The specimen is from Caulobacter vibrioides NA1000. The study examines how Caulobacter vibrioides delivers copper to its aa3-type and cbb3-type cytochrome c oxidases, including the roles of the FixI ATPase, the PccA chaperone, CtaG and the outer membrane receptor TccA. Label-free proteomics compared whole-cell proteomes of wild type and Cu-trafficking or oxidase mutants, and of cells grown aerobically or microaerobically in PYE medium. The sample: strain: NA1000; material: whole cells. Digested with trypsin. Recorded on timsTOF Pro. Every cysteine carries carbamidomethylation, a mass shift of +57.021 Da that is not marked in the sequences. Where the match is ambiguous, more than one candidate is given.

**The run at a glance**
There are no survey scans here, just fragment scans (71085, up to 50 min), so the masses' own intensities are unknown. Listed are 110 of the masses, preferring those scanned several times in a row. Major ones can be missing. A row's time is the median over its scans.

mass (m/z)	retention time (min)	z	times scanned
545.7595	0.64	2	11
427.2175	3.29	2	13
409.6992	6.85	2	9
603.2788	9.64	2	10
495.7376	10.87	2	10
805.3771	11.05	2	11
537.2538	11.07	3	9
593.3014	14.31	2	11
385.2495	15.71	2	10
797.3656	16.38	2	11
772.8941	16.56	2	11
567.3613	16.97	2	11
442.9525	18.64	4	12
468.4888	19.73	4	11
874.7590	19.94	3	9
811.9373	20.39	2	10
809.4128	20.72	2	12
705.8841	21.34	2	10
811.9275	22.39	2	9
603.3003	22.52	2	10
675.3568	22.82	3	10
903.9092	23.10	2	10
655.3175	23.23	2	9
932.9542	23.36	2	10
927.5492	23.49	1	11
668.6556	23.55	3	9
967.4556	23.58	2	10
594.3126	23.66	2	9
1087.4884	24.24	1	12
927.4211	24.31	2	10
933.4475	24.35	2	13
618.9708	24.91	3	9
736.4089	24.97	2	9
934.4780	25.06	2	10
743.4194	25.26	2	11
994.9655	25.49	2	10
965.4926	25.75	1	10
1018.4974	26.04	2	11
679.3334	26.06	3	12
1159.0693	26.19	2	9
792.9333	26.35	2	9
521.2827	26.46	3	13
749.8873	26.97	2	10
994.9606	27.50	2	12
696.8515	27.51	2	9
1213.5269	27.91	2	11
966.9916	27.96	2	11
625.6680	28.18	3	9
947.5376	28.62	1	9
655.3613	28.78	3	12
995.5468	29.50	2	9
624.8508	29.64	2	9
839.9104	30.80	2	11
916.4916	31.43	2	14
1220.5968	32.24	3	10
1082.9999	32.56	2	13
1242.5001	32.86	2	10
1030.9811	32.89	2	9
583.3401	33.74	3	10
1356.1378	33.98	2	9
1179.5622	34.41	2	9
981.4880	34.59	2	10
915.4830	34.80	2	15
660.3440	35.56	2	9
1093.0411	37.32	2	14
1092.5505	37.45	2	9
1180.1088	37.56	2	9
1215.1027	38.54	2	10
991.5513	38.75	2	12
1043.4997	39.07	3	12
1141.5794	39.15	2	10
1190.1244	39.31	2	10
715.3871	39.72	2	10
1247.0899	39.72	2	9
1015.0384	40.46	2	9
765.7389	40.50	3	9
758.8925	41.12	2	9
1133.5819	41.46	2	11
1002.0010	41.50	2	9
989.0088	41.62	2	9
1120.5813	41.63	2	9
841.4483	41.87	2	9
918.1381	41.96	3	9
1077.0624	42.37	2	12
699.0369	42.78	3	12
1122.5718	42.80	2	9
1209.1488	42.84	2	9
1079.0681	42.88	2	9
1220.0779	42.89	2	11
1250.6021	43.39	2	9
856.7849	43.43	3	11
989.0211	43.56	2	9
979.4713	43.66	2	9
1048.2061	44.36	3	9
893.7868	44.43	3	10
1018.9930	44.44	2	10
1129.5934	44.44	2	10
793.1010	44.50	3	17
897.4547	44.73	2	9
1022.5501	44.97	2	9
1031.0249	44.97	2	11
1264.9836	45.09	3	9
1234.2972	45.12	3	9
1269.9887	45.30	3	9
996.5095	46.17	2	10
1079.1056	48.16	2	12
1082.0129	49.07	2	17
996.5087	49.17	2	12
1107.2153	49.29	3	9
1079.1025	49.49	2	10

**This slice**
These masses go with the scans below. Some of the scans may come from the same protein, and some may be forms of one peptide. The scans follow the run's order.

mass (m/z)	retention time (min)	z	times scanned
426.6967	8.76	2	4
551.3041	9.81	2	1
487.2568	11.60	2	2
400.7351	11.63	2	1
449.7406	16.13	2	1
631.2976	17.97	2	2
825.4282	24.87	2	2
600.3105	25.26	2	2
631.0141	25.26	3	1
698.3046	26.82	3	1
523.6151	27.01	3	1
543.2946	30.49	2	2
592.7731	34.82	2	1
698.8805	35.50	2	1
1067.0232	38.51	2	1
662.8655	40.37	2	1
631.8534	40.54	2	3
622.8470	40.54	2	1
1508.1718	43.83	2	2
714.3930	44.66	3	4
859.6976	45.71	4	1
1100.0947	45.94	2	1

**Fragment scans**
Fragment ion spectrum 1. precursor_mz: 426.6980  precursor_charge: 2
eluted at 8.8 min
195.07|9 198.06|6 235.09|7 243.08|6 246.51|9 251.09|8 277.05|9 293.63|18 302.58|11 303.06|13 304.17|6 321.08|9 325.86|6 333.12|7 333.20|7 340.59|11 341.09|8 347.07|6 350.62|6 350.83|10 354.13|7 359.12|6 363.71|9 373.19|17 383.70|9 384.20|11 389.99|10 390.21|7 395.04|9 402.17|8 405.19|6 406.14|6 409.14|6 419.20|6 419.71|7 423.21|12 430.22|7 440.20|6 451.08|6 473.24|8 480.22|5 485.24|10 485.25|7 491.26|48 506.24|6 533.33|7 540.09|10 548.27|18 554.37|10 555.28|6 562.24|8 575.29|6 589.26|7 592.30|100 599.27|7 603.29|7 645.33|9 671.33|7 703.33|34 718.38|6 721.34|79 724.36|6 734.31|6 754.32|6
Candidates:
1. METTSQR | 98%
Assignments: {"b2-H2O": 243.08, "y3-NH3": 373.19, "y3": 390.21, "y4-H2O": 473.24, "y4": 491.26, "y5-NH3": 575.29, "y5": 592.30, "y6-H2O": 703.33, "y6": 721.34}

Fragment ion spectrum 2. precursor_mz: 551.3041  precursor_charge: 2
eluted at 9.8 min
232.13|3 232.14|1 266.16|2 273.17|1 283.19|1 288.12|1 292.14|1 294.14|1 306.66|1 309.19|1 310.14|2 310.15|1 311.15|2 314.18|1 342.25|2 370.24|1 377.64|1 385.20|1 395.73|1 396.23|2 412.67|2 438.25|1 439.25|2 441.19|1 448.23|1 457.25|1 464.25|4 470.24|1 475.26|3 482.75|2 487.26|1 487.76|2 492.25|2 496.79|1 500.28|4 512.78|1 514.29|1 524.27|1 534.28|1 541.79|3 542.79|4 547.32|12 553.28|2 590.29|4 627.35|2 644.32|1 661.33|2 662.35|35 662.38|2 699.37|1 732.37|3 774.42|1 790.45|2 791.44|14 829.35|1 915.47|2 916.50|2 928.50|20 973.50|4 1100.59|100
Candidates:
1. KGAIAADKDGR | 90%
Assignments: {"y2": 232.14, "a4": 342.25, "b4": 370.24, "y4-H2O": 457.25, "b10++": 464.25, "y4": 475.26, "y10++": 487.26, "parent-NH3++": 542.79, "y5": 590.29, "b7": 627.35, "y6": 661.33, "y7": 732.37, "y9": 916.50, "y10": 973.50}

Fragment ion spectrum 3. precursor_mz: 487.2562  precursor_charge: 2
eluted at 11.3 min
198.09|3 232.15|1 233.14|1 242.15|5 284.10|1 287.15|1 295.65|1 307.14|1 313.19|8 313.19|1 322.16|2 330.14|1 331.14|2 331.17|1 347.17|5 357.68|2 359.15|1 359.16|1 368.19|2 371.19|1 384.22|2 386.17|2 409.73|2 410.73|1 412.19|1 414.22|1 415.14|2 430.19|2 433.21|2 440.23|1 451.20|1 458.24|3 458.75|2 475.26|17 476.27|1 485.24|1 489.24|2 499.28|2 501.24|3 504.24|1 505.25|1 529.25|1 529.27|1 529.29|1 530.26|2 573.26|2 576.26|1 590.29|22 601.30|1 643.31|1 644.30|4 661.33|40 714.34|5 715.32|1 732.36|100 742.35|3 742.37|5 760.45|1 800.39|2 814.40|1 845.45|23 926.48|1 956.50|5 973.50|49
Against scan 2, the neutral mass is about 128.10 Da lighter. Recurring here: that scan's y4, y5, y6 and y7. Moved by the same mass: that scan's b4 to 242.15 (b3 here).
Candidates:
1. GAIAADKDGR | 99%
Assignments: {"b3": 242.15, "y5++": 295.65, "b4": 313.19, "y6-H2O++": 322.16, "y3-NH3": 330.14, "y6++": 331.17, "y3": 347.17, "y7-H2O++": 357.68, "y8-H2O++": 414.22, "y4-NH3": 458.24, "y9++": 458.75, "y4": 475.26, "y5-NH3": 573.26, "y5": 590.29, "y6-H2O": 643.31, "y6-NH3": 644.30, "y6": 661.33, "y7": 732.36, "b8": 742.37, "y8": 845.45, "parent": 973.50}

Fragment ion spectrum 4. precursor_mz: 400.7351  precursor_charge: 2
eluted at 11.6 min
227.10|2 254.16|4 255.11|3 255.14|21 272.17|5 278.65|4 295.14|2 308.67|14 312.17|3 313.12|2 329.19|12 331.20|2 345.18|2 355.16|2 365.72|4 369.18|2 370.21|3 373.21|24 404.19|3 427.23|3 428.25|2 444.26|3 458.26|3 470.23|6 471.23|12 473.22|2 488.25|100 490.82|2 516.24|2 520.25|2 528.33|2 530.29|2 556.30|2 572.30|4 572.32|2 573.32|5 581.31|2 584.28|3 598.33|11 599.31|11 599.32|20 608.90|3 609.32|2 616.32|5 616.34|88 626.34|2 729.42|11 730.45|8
Candidates:
1. ALKDTPR | 99%
Assignments: {"y2-H2O": 254.16, "y2-NH3": 255.14, "y2": 272.17, "y5++": 308.67, "y3": 373.21, "b4": 428.25, "LKDT internal": 458.26, "y4-H2O": 470.23, "y4-NH3": 471.23, "y4": 488.25, "y5-H2O": 598.33, "y5-NH3": 599.31, "b6-NH3": 609.32, "y5": 616.34, "b6": 626.34, "y6": 729.42}

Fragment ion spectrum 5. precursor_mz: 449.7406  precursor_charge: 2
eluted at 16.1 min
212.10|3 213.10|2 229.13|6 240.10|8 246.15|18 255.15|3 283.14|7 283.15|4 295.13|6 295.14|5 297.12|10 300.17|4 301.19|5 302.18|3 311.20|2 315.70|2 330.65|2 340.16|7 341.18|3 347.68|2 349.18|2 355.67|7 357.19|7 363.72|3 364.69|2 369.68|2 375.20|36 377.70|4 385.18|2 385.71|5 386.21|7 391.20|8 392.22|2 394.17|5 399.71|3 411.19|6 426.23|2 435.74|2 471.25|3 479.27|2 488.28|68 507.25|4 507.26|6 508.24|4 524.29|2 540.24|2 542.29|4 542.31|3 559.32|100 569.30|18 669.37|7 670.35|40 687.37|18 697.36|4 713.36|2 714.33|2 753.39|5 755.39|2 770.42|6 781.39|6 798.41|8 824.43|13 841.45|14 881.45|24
Candidates:
1. GAT(-h2o)QAIEAR | 90%
Assignments: {"b3": 212.10, "y2-NH3": 229.13, "y2": 246.15, "AT(-h2o)Q internal": 283.14, "b4": 340.16, "y3-H2O": 357.19, "y3": 375.20, "y7++": 385.71, "b5-NH3": 394.17, "b5": 411.19, "y4-NH3": 471.25, "y4": 488.28, "b6-NH3": 507.26, "b6": 524.29, "y5-NH3": 542.29, "y5": 559.32, "y6-H2O": 669.37, "y6-NH3": 670.35, "y6": 687.37, "y7-NH3": 753.39, "y7": 770.42, "y8-NH3": 824.43, "y8": 841.45}

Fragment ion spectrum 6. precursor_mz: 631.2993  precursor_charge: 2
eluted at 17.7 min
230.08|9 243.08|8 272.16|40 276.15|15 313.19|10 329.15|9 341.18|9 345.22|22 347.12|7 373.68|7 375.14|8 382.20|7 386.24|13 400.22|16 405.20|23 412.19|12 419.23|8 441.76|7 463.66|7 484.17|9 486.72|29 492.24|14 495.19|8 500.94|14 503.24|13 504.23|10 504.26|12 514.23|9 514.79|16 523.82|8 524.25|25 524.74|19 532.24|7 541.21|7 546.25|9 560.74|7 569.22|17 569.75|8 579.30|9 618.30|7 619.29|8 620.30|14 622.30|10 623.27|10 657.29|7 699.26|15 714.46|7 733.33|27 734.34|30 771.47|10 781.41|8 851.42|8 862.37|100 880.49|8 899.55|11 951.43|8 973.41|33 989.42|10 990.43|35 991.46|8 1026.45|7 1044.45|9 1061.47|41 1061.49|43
Candidates:
1. SLAQEDNVEEK | 99%
Assignments: {"b3": 272.16, "y2": 276.15, "LAQ internal": 313.19, "b4-H2O": 382.20, "b4": 400.22, "y3": 405.20, "y8-H2O++": 486.72, "y4": 504.26, "y5": 618.30, "parent-H2O++": 622.30, "y6": 733.33, "y7": 862.37, "y8-NH3": 973.41, "y8": 990.43, "y9-NH3": 1044.45, "y9": 1061.47}

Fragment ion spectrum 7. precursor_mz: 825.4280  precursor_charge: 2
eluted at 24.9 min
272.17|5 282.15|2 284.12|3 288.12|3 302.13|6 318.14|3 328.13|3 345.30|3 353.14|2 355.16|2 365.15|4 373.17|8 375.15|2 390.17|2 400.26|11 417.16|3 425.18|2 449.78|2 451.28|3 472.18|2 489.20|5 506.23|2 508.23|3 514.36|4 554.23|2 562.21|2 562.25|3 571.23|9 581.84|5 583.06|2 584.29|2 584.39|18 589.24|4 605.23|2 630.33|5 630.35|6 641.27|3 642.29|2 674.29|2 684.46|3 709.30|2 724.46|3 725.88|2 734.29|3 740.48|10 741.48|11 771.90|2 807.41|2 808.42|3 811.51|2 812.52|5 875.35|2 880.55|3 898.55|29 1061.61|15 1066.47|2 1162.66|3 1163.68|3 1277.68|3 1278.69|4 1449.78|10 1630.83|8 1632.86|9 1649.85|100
Candidates:
1. AETADTYSAGVAIKPR | 99%
Assignments: {"y2": 272.17, "b3-H2O": 284.12, "TAD internal": 288.12, "b3": 302.13, "b4-H2O": 355.16, "b4": 373.17, "y3": 400.26, "ETAD internal": 417.16, "y9++": 449.78, "b6-H2O": 571.23, "y11++": 581.84, "y5": 584.39, "b6": 589.24, "y12-H2O++": 630.35, "b7-H2O": 734.29, "y7": 740.48, "y8": 811.51, "y9-H2O": 880.55, "y9": 898.55, "y10": 1061.61, "b11": 1066.47, "y11": 1162.66, "y12": 1277.68, "y12 isotope": 1278.69, "y14": 1449.78, "parent": 1649.85}

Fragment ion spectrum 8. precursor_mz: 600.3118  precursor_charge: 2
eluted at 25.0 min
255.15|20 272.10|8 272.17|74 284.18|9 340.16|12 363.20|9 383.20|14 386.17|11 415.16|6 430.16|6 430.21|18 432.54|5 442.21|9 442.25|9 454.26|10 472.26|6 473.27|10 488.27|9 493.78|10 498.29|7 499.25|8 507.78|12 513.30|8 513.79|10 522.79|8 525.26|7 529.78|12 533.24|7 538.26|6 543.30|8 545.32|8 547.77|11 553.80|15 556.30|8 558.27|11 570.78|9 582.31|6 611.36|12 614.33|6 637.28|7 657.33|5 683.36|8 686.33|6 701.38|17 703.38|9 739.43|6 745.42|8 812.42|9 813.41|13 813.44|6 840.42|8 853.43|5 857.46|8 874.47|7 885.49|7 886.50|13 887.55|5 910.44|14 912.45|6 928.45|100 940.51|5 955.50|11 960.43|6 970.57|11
Candidates:
1. GEGAALWKDPR | 99%
Assignments: {"y2-NH3": 255.15, "y2": 272.17, "b5": 386.17, "WKD internal": 430.21, "b6": 499.25, "y5-H2O": 683.36, "y5": 701.38, "b8": 813.44, "y7": 885.49, "b9-H2O": 910.44, "b9": 928.45}

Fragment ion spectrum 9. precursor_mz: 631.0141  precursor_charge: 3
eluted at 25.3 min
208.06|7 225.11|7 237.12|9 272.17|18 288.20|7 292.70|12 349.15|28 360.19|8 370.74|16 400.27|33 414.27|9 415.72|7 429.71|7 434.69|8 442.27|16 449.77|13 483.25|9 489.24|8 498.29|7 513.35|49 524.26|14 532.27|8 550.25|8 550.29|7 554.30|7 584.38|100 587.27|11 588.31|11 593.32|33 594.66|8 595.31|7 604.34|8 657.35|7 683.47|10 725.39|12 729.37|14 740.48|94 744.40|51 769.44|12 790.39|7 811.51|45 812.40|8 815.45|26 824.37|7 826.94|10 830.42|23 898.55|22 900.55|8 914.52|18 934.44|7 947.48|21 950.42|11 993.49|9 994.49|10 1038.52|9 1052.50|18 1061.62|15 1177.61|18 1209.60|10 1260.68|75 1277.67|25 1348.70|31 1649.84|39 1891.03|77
Compared with scan 7, the neutral mass is about 241.18 Da heavier. Shared peaks include scan 7's y3, y5, y7, y8, y9, y9++, y10 and y12. Shifted by that mass: scan 7's b6 to 830.42 (b8 here).
Candidates:
1. LKAETADTYSAGVAIKPR | 99%
Assignments: {"y2": 272.17, "y5++": 292.70, "y7++": 370.74, "y3": 400.27, "b8++": 415.72, "b4": 442.27, "y9++": 449.77, "y4": 513.35, "y5": 584.38, "y17+++": 593.32, "y6": 683.47, "y14++": 725.39, "b7": 729.37, "y7": 740.48, "y8": 811.51, "b8": 830.42, "y9": 898.55, "b9": 993.49, "b9 isotope": 994.49, "y10": 1061.62, "y12-NH3": 1260.68, "y12": 1277.67, "y13": 1348.70, "y16": 1649.84, "parent": 1891.03}

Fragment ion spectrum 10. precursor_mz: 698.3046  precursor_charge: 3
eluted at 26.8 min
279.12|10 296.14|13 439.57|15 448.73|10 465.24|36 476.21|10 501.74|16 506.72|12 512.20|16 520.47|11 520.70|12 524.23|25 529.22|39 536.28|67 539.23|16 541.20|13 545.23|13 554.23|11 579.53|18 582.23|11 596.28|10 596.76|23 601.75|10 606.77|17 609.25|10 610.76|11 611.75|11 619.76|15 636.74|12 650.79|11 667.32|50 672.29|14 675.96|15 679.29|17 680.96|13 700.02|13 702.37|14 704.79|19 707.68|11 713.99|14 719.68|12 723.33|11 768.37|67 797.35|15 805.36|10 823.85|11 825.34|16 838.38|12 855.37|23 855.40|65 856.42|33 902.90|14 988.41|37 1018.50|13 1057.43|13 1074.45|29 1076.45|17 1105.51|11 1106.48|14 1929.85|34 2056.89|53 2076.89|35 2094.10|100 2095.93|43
Candidates:
1. YGATTHGDGQSYSTMANFGK | 90%
Assignments: {"y4": 465.24, "b5-H2O": 476.21, "b11-H2O++": 529.22, "y5": 536.28, "b12-H2O++": 610.76, "b12++": 619.76, "y6": 667.32, "b14-H2O++": 704.79, "y7": 768.37, "y8-NH3": 838.38, "y8": 855.40, "b10": 988.41, "b11-H2O": 1057.43, "y10": 1105.51, "y19": 1929.85}

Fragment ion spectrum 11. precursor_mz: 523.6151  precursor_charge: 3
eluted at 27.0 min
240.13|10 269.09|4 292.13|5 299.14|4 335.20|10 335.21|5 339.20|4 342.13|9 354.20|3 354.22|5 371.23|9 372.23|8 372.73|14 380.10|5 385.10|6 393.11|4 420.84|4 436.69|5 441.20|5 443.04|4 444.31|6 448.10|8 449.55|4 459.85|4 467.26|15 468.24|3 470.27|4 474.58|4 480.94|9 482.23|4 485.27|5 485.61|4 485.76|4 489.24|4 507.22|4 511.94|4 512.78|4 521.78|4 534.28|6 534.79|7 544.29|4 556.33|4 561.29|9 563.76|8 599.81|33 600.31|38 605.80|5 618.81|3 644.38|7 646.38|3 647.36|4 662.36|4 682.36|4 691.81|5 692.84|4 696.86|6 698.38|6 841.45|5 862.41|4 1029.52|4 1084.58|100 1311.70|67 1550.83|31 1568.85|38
Candidates:
1. EKLNPEDVAELRR | 99%
Assignments: {"b2-H2O": 240.13, "PED internal": 342.13, "b3-NH3": 354.20, "b3": 371.23, "y6++": 372.23, "PEDV internal": 441.20, "y3": 444.31, "b4-H2O": 467.26, "b4-NH3": 468.24, "b4": 485.27, "y8-NH3++": 485.76, "y9-NH3++": 534.28, "y4-NH3": 556.33, "y10++": 599.81, "y10++ isotope": 600.31, "y5": 644.38, "y11-H2O++": 647.36, "y7-NH3": 841.45, "y9": 1084.58, "y11": 1311.70, "parent": 1568.85}

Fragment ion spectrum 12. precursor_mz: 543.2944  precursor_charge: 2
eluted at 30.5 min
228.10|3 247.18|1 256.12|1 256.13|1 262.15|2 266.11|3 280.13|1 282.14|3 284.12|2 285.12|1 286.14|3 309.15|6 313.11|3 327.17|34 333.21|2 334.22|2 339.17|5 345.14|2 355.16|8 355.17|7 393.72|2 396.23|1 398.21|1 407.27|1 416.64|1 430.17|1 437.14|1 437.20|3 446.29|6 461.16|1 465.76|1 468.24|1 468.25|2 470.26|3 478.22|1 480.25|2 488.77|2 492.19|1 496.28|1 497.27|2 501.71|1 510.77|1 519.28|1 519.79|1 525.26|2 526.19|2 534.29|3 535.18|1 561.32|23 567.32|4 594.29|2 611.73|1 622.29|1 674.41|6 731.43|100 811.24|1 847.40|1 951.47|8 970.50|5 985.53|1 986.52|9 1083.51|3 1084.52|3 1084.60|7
Candidates: not identified

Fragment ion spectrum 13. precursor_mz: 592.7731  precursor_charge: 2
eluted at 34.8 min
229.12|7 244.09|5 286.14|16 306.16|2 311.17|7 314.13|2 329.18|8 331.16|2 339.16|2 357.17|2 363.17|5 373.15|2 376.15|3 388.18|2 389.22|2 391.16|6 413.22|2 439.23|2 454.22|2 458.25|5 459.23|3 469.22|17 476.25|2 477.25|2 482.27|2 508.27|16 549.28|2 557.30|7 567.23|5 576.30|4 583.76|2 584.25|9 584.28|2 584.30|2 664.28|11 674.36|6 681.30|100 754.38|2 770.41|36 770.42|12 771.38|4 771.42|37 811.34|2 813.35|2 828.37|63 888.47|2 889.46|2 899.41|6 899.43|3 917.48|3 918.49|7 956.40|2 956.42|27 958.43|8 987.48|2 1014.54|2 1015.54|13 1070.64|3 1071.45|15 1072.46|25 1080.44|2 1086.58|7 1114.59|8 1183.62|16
Candidates:
1. IDGAFPDYMR | 99%
Assignments: {"b2": 229.12, "DGA internal": 244.09, "b3": 286.14, "y2": 306.16, "PDY internal": 376.15, "DGAF internal": 391.16, "y3": 469.22, "parent-H2O++": 583.76, "y4": 584.25, "y5-NH3": 664.28, "y5": 681.30, "y6-NH3": 811.34, "y6": 828.37, "y7": 899.41, "y8": 956.42, "y9": 1071.45}

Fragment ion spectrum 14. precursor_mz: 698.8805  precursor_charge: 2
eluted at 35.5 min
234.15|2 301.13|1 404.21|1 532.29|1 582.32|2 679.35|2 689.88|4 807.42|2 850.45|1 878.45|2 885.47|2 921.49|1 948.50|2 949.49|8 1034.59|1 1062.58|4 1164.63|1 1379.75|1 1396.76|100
Candidates:
1. VRFEFGAAALTSK | 99%
Assignments: {"y2": 234.15, "b7++": 404.21, "b4": 532.29, "b11++": 582.32, "b5": 679.35, "parent-H2O++": 689.88, "b7": 807.42, "a8": 850.45, "b8": 878.45, "a9": 921.49, "b9": 949.49, "a10": 1034.59, "b10": 1062.58, "parent": 1396.76}

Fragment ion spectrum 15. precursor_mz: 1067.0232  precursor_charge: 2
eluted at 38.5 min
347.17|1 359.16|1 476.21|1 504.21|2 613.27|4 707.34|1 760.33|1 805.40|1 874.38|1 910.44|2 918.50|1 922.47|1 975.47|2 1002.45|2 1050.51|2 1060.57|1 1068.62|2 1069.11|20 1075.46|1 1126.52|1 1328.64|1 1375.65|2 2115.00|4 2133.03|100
Candidates:
1. AIETGSFVLAAAQGGFHEDGR | 90%
Assignments: {"y3": 347.17, "y4": 476.21, "y5": 613.27, "y6": 760.33, "b8": 805.40, "y8": 874.38, "y18++": 910.44, "b9": 918.50, "y9": 1002.45, "b11": 1060.57, "y11-H2O": 1126.52, "y13": 1328.64, "parent": 2133.03}

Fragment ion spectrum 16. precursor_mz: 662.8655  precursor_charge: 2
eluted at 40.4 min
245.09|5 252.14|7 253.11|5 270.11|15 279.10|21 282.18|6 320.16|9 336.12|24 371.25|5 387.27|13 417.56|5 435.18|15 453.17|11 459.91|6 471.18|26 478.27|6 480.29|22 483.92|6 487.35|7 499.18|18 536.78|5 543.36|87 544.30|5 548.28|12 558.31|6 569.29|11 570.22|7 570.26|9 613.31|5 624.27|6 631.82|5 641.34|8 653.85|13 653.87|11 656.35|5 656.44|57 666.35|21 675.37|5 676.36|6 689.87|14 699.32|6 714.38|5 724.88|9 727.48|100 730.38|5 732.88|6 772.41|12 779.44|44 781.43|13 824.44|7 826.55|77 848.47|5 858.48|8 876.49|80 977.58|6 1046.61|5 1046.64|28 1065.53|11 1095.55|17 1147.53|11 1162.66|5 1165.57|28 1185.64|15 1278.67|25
Candidates:
1. YDGYVALGVVIR | 99%
Assignments: {"b2": 279.10, "GYV internal": 320.16, "b3": 336.12, "y3": 387.27, "a4": 471.18, "b4": 499.18, "y5": 543.36, "parent-H2O++": 653.87, "y6": 656.44, "y7": 727.48, "y8": 826.55, "y10": 1046.64}
Probably mixed in: KLTAYHEGGHAIVALNVPLADPVHK (4+, m/z 663.37): y4 480.29, y6 666.35, y7 779.44, y8 876.49, b11 1165.57

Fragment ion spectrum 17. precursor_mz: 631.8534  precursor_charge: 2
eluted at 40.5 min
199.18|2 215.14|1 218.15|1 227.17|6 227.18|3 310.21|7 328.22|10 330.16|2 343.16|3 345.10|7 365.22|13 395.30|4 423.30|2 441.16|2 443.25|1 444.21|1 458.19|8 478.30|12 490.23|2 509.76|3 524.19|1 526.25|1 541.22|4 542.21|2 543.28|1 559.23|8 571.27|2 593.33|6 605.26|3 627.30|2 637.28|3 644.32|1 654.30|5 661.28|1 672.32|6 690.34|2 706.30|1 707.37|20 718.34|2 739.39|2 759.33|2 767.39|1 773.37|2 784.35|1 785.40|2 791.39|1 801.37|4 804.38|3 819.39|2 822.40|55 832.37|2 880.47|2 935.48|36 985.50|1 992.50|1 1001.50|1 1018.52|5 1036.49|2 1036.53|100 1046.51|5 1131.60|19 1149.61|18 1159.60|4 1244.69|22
Candidates:
1. ILTLDNDLFAK | 99%
Assignments: {"a2": 199.18, "LT internal": 215.14, "y2": 218.15, "b2": 227.17, "b3-H2O": 310.21, "b3": 328.22, "TLD internal": 330.16, "LDN internal": 343.16, "DND internal": 345.10, "y3": 365.22, "b4-H2O": 423.30, "LTLD internal": 443.25, "TLDN internal": 444.21, "LDND internal": 458.19, "y4": 478.30, "NDLF internal": 490.23, "y9-H2O++": 509.76, "y5": 593.33, "y6-NH3": 690.34, "y6": 707.37, "b7-H2O": 767.39, "b7": 785.40, "y7": 822.40, "b8-H2O": 880.47, "y8": 935.48, "y9-H2O": 1018.52, "y9": 1036.53, "y10-H2O": 1131.60, "y10": 1149.61}

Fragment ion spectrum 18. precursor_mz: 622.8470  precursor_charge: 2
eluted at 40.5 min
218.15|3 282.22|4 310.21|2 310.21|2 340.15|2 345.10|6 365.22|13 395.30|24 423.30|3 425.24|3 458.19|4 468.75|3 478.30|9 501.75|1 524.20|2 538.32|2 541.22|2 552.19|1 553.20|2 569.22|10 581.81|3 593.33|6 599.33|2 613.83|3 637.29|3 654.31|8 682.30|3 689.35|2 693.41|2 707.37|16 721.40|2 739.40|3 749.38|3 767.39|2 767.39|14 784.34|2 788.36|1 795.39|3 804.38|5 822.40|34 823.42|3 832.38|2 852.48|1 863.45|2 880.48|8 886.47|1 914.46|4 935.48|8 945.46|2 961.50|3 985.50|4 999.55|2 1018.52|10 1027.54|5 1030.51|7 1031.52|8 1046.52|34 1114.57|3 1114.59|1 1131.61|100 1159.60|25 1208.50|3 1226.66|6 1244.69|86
Against scan 17, this peptide measures about 18.01 Da lighter. Recurring here: that scan's y2, y3, y4, y5, y6, y7 and y8. Moved by the same mass: scan 17's b3 to 310.21, b7 to 767.39, y9 to 1018.52, y10 to 1131.61.
Candidates:
1. ILT(-h2o)LDNDLFAK | 90%
Assignments: {"y2": 218.15, "a3": 282.22, "b3": 310.21, "DND internal": 345.10, "y3": 365.22, "a4": 395.30, "b4": 423.30, "LT(-h2o)LD internal": 425.24, "LDND internal": 458.19, "y4": 478.30, "b5": 538.32, "y5": 593.33, "y6-H2O": 689.35, "y6": 707.37, "a7": 739.40, "b7-H2O": 749.38, "b7": 767.39, "y7": 822.40, "a8": 852.48, "b8-NH3": 863.45, "b8": 880.48, "y8": 935.48, "a9": 999.55, "y9": 1018.52, "b9": 1027.54, "y10-NH3": 1114.57, "y10": 1131.61, "parent": 1244.69}

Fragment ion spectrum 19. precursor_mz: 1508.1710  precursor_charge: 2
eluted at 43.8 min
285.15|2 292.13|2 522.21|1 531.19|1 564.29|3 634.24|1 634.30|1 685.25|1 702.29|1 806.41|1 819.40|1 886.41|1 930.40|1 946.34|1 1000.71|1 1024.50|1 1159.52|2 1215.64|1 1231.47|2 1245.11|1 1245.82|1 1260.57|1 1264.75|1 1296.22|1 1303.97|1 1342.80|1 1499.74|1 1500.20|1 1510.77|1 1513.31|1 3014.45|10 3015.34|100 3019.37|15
Candidates:
1. NMEAGQAVEEVEVDYDGEPFEIGFNAR | 60%
Assignments: {"y5": 564.29, "b7-NH3": 685.25, "b7": 702.29, "y7": 806.41, "b9": 930.40, "parent": 3015.34}

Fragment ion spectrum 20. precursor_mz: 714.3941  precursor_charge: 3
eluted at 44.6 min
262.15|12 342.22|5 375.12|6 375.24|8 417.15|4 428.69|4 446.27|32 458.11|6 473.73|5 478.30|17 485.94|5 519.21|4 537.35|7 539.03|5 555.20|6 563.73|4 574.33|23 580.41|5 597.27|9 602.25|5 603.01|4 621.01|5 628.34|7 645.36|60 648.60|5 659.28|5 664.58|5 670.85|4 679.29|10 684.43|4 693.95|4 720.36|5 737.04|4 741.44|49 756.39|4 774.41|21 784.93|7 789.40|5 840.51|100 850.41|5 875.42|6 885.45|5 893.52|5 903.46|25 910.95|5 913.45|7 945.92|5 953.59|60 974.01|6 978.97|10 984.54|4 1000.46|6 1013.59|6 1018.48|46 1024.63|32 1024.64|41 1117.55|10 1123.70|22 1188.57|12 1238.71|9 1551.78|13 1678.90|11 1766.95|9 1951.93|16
Candidates:
1. RLPIGFGVLAVDEEAQALSR | 99%
Assignments: {"y2": 262.15, "y3": 375.24, "y4": 446.27, "b5": 537.35, "y5": 574.33, "y6-NH3": 628.34, "y6": 645.36, "b6": 684.43, "b7": 741.44, "y7-H2O": 756.39, "y7": 774.41, "b8": 840.51, "y8-H2O": 885.45, "y8": 903.46, "b9": 953.59, "y19-NH3++": 984.54, "y9-H2O": 1000.46, "y9": 1018.48, "b10": 1024.63, "y10": 1117.55, "b11": 1123.70, "y11": 1188.57, "b12": 1238.71, "b16-NH3": 1678.90, "b17": 1766.95}

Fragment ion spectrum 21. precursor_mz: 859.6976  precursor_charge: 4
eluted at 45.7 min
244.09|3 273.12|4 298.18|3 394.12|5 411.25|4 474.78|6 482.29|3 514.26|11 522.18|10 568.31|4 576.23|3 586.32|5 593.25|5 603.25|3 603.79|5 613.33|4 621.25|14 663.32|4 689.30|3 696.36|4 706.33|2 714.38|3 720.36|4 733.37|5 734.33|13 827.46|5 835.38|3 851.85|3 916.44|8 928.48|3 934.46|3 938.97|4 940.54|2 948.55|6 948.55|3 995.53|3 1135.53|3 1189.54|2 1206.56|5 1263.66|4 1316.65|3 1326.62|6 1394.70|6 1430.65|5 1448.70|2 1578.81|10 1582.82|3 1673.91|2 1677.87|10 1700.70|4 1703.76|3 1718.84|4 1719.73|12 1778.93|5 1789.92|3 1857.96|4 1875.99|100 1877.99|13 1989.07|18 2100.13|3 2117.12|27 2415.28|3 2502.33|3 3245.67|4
Candidates:
1. GADYDVITVSNALQIPTVIAMAEDAGHRPVGVR | 99%
Assignments: {"b3": 244.09, "SNA internal": 273.12, "PTV internal": 298.18, "DYD internal": 394.12, "y9++": 474.78, "b5": 522.18, "a6": 593.25, "b6-H2O": 603.25, "b6": 621.25, "y14++": 733.37, "b7": 734.33, "b8": 835.38, "b9-H2O": 916.44, "b9": 934.46, "y9": 948.55, "b11": 1135.53, "b12-NH3": 1189.54, "b12": 1206.56, "y12": 1263.66, "y13": 1394.70, "b14-NH3": 1430.65, "y14-NH3": 1448.70, "y15": 1578.81, "y16": 1677.87, "y17": 1778.93, "b18": 1857.96, "y18": 1875.99, "y19": 1989.07, "y20-NH3": 2100.13, "y20": 2117.12, "y23": 2415.28, "y24": 2502.33}

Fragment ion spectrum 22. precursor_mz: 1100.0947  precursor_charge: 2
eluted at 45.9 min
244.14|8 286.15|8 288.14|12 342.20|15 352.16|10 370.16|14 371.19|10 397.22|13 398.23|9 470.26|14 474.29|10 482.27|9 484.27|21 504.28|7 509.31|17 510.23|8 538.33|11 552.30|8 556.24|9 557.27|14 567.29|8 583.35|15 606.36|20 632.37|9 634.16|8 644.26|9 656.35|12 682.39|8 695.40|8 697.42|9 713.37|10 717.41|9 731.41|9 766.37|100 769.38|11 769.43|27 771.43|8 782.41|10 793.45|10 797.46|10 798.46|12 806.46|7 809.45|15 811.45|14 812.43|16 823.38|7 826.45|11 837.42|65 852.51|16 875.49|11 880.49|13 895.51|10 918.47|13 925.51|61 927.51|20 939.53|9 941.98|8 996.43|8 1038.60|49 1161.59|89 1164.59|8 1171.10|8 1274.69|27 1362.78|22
Candidates:
1. LQEIVWGVIPQVAPLWTSY | 99%
Assignments: {"WT internal": 288.14, "EIV internal": 342.20, "y3": 370.16, "b3": 371.19, "QEIV internal": 470.26, "b4": 484.27, "y4": 556.24, "b5": 583.35, "PQVAPL internal": 606.36, "y6": 766.37, "b6": 769.43, "b7": 826.45, "y7": 837.42, "y8-H2O": 918.47, "b8": 925.51, "b9": 1038.60, "y10": 1161.59, "y11": 1274.69, "b12": 1362.78}

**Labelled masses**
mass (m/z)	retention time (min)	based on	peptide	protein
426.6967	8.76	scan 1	METTSQR	CopY/TcrY family transcriptional repressor (A0A0H3C8M5)
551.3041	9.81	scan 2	KGAIAADKDGR	CopY/TcrY family transcriptional repressor (A0A0H3C8M5)
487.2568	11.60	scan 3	GAIAADKDGR	CopY/TcrY family transcriptional repressor (A0A0H3C8M5)
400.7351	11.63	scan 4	ALKDTPR	Acid phosphatase (A0A0H3C548)
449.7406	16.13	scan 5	GAT(-h2o)QAIEAR	ribH2
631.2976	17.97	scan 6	SLAQEDNVEEK	Acid phosphatase (A0A0H3C548)
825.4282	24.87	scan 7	AETADTYSAGVAIKPR	TonB-dependent outer membrane receptor (A0A0H3C771)
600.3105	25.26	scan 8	GEGAALWKDPR	Transporter, major facilitator superfamily (A0A0H3C6A6)
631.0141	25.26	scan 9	LKAETADTYSAGVAIKPR	TonB-dependent outer membrane receptor (A0A0H3C771)
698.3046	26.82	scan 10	YGATTHGDGQSYSTMANFGK	TonB-dependent outer membrane receptor (A0A0H3C771)
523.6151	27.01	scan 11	EKLNPEDVAELRR	CopY/TcrY family transcriptional repressor (A0A0H3C8M5)
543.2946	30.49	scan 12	unknown	-
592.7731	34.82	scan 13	IDGAFPDYMR	dnaN
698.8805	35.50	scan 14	VRFEFGAAALTSK	dnaN
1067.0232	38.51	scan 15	AIETGSFVLAAAQGGFHEDGR	Carbon-nitrogen hydrolase family protein (A0A0H3C805)
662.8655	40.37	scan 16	YDGYVALGVVIR	ribH2
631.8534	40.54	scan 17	ILTLDNDLFAK	dnaN
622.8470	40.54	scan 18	ILT(-h2o)LDNDLFAK	dnaN
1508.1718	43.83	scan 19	NMEAGQAVEEVEVDYDGEPFEIGFNAR (uncertain)	dnaN, if the peptide is right
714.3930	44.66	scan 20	RLPIGFGVLAVDEEAQALSR	ribH2
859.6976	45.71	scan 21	GADYDVITVSNALQIPTVIAMAEDAGHRPVGVR	ribH2
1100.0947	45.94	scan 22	LQEIVWGVIPQVAPLWTSY	Phosphonates transport system permease protein phnE (A0A0H3C553)

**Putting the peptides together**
- Scans 1, 2, 3 and 11: 4 peptides of CopY/TcrY family transcriptional repressor (CCNA_01712, A0A0H3C8M5). These scans cover residues 1-7, 55-65 and 106-118 of its 127 residues.
- Scans 4 and 6: 2 peptides of Acid phosphatase (CCNA_00363, A0A0H3C548). These scans cover residues 64-70 and 72-82 of its 258 residues.
- Scans 5, 16, 20 and 21: 4 peptides of 6,7-dimethyl-8-ribityllumazine synthase 2 (ribH2, Q9A8J4). These scans cover residues 26-79 and 104-123 of its 154 residues.
- Scans 7, 9 and 10: 3 peptides of TonB-dependent outer membrane receptor (CCNA_01695, A0A0H3C771). These scans cover residues 203-222 and 724-741 of its 970 residues.
- Scans 13, 14, 17 and 18: 3 peptides of Beta sliding clamp (dnaN, B8GXP6). These scans cover residues 229-241, 243-252 and 261-271 of its 372 residues. Scan 19 may belong here too.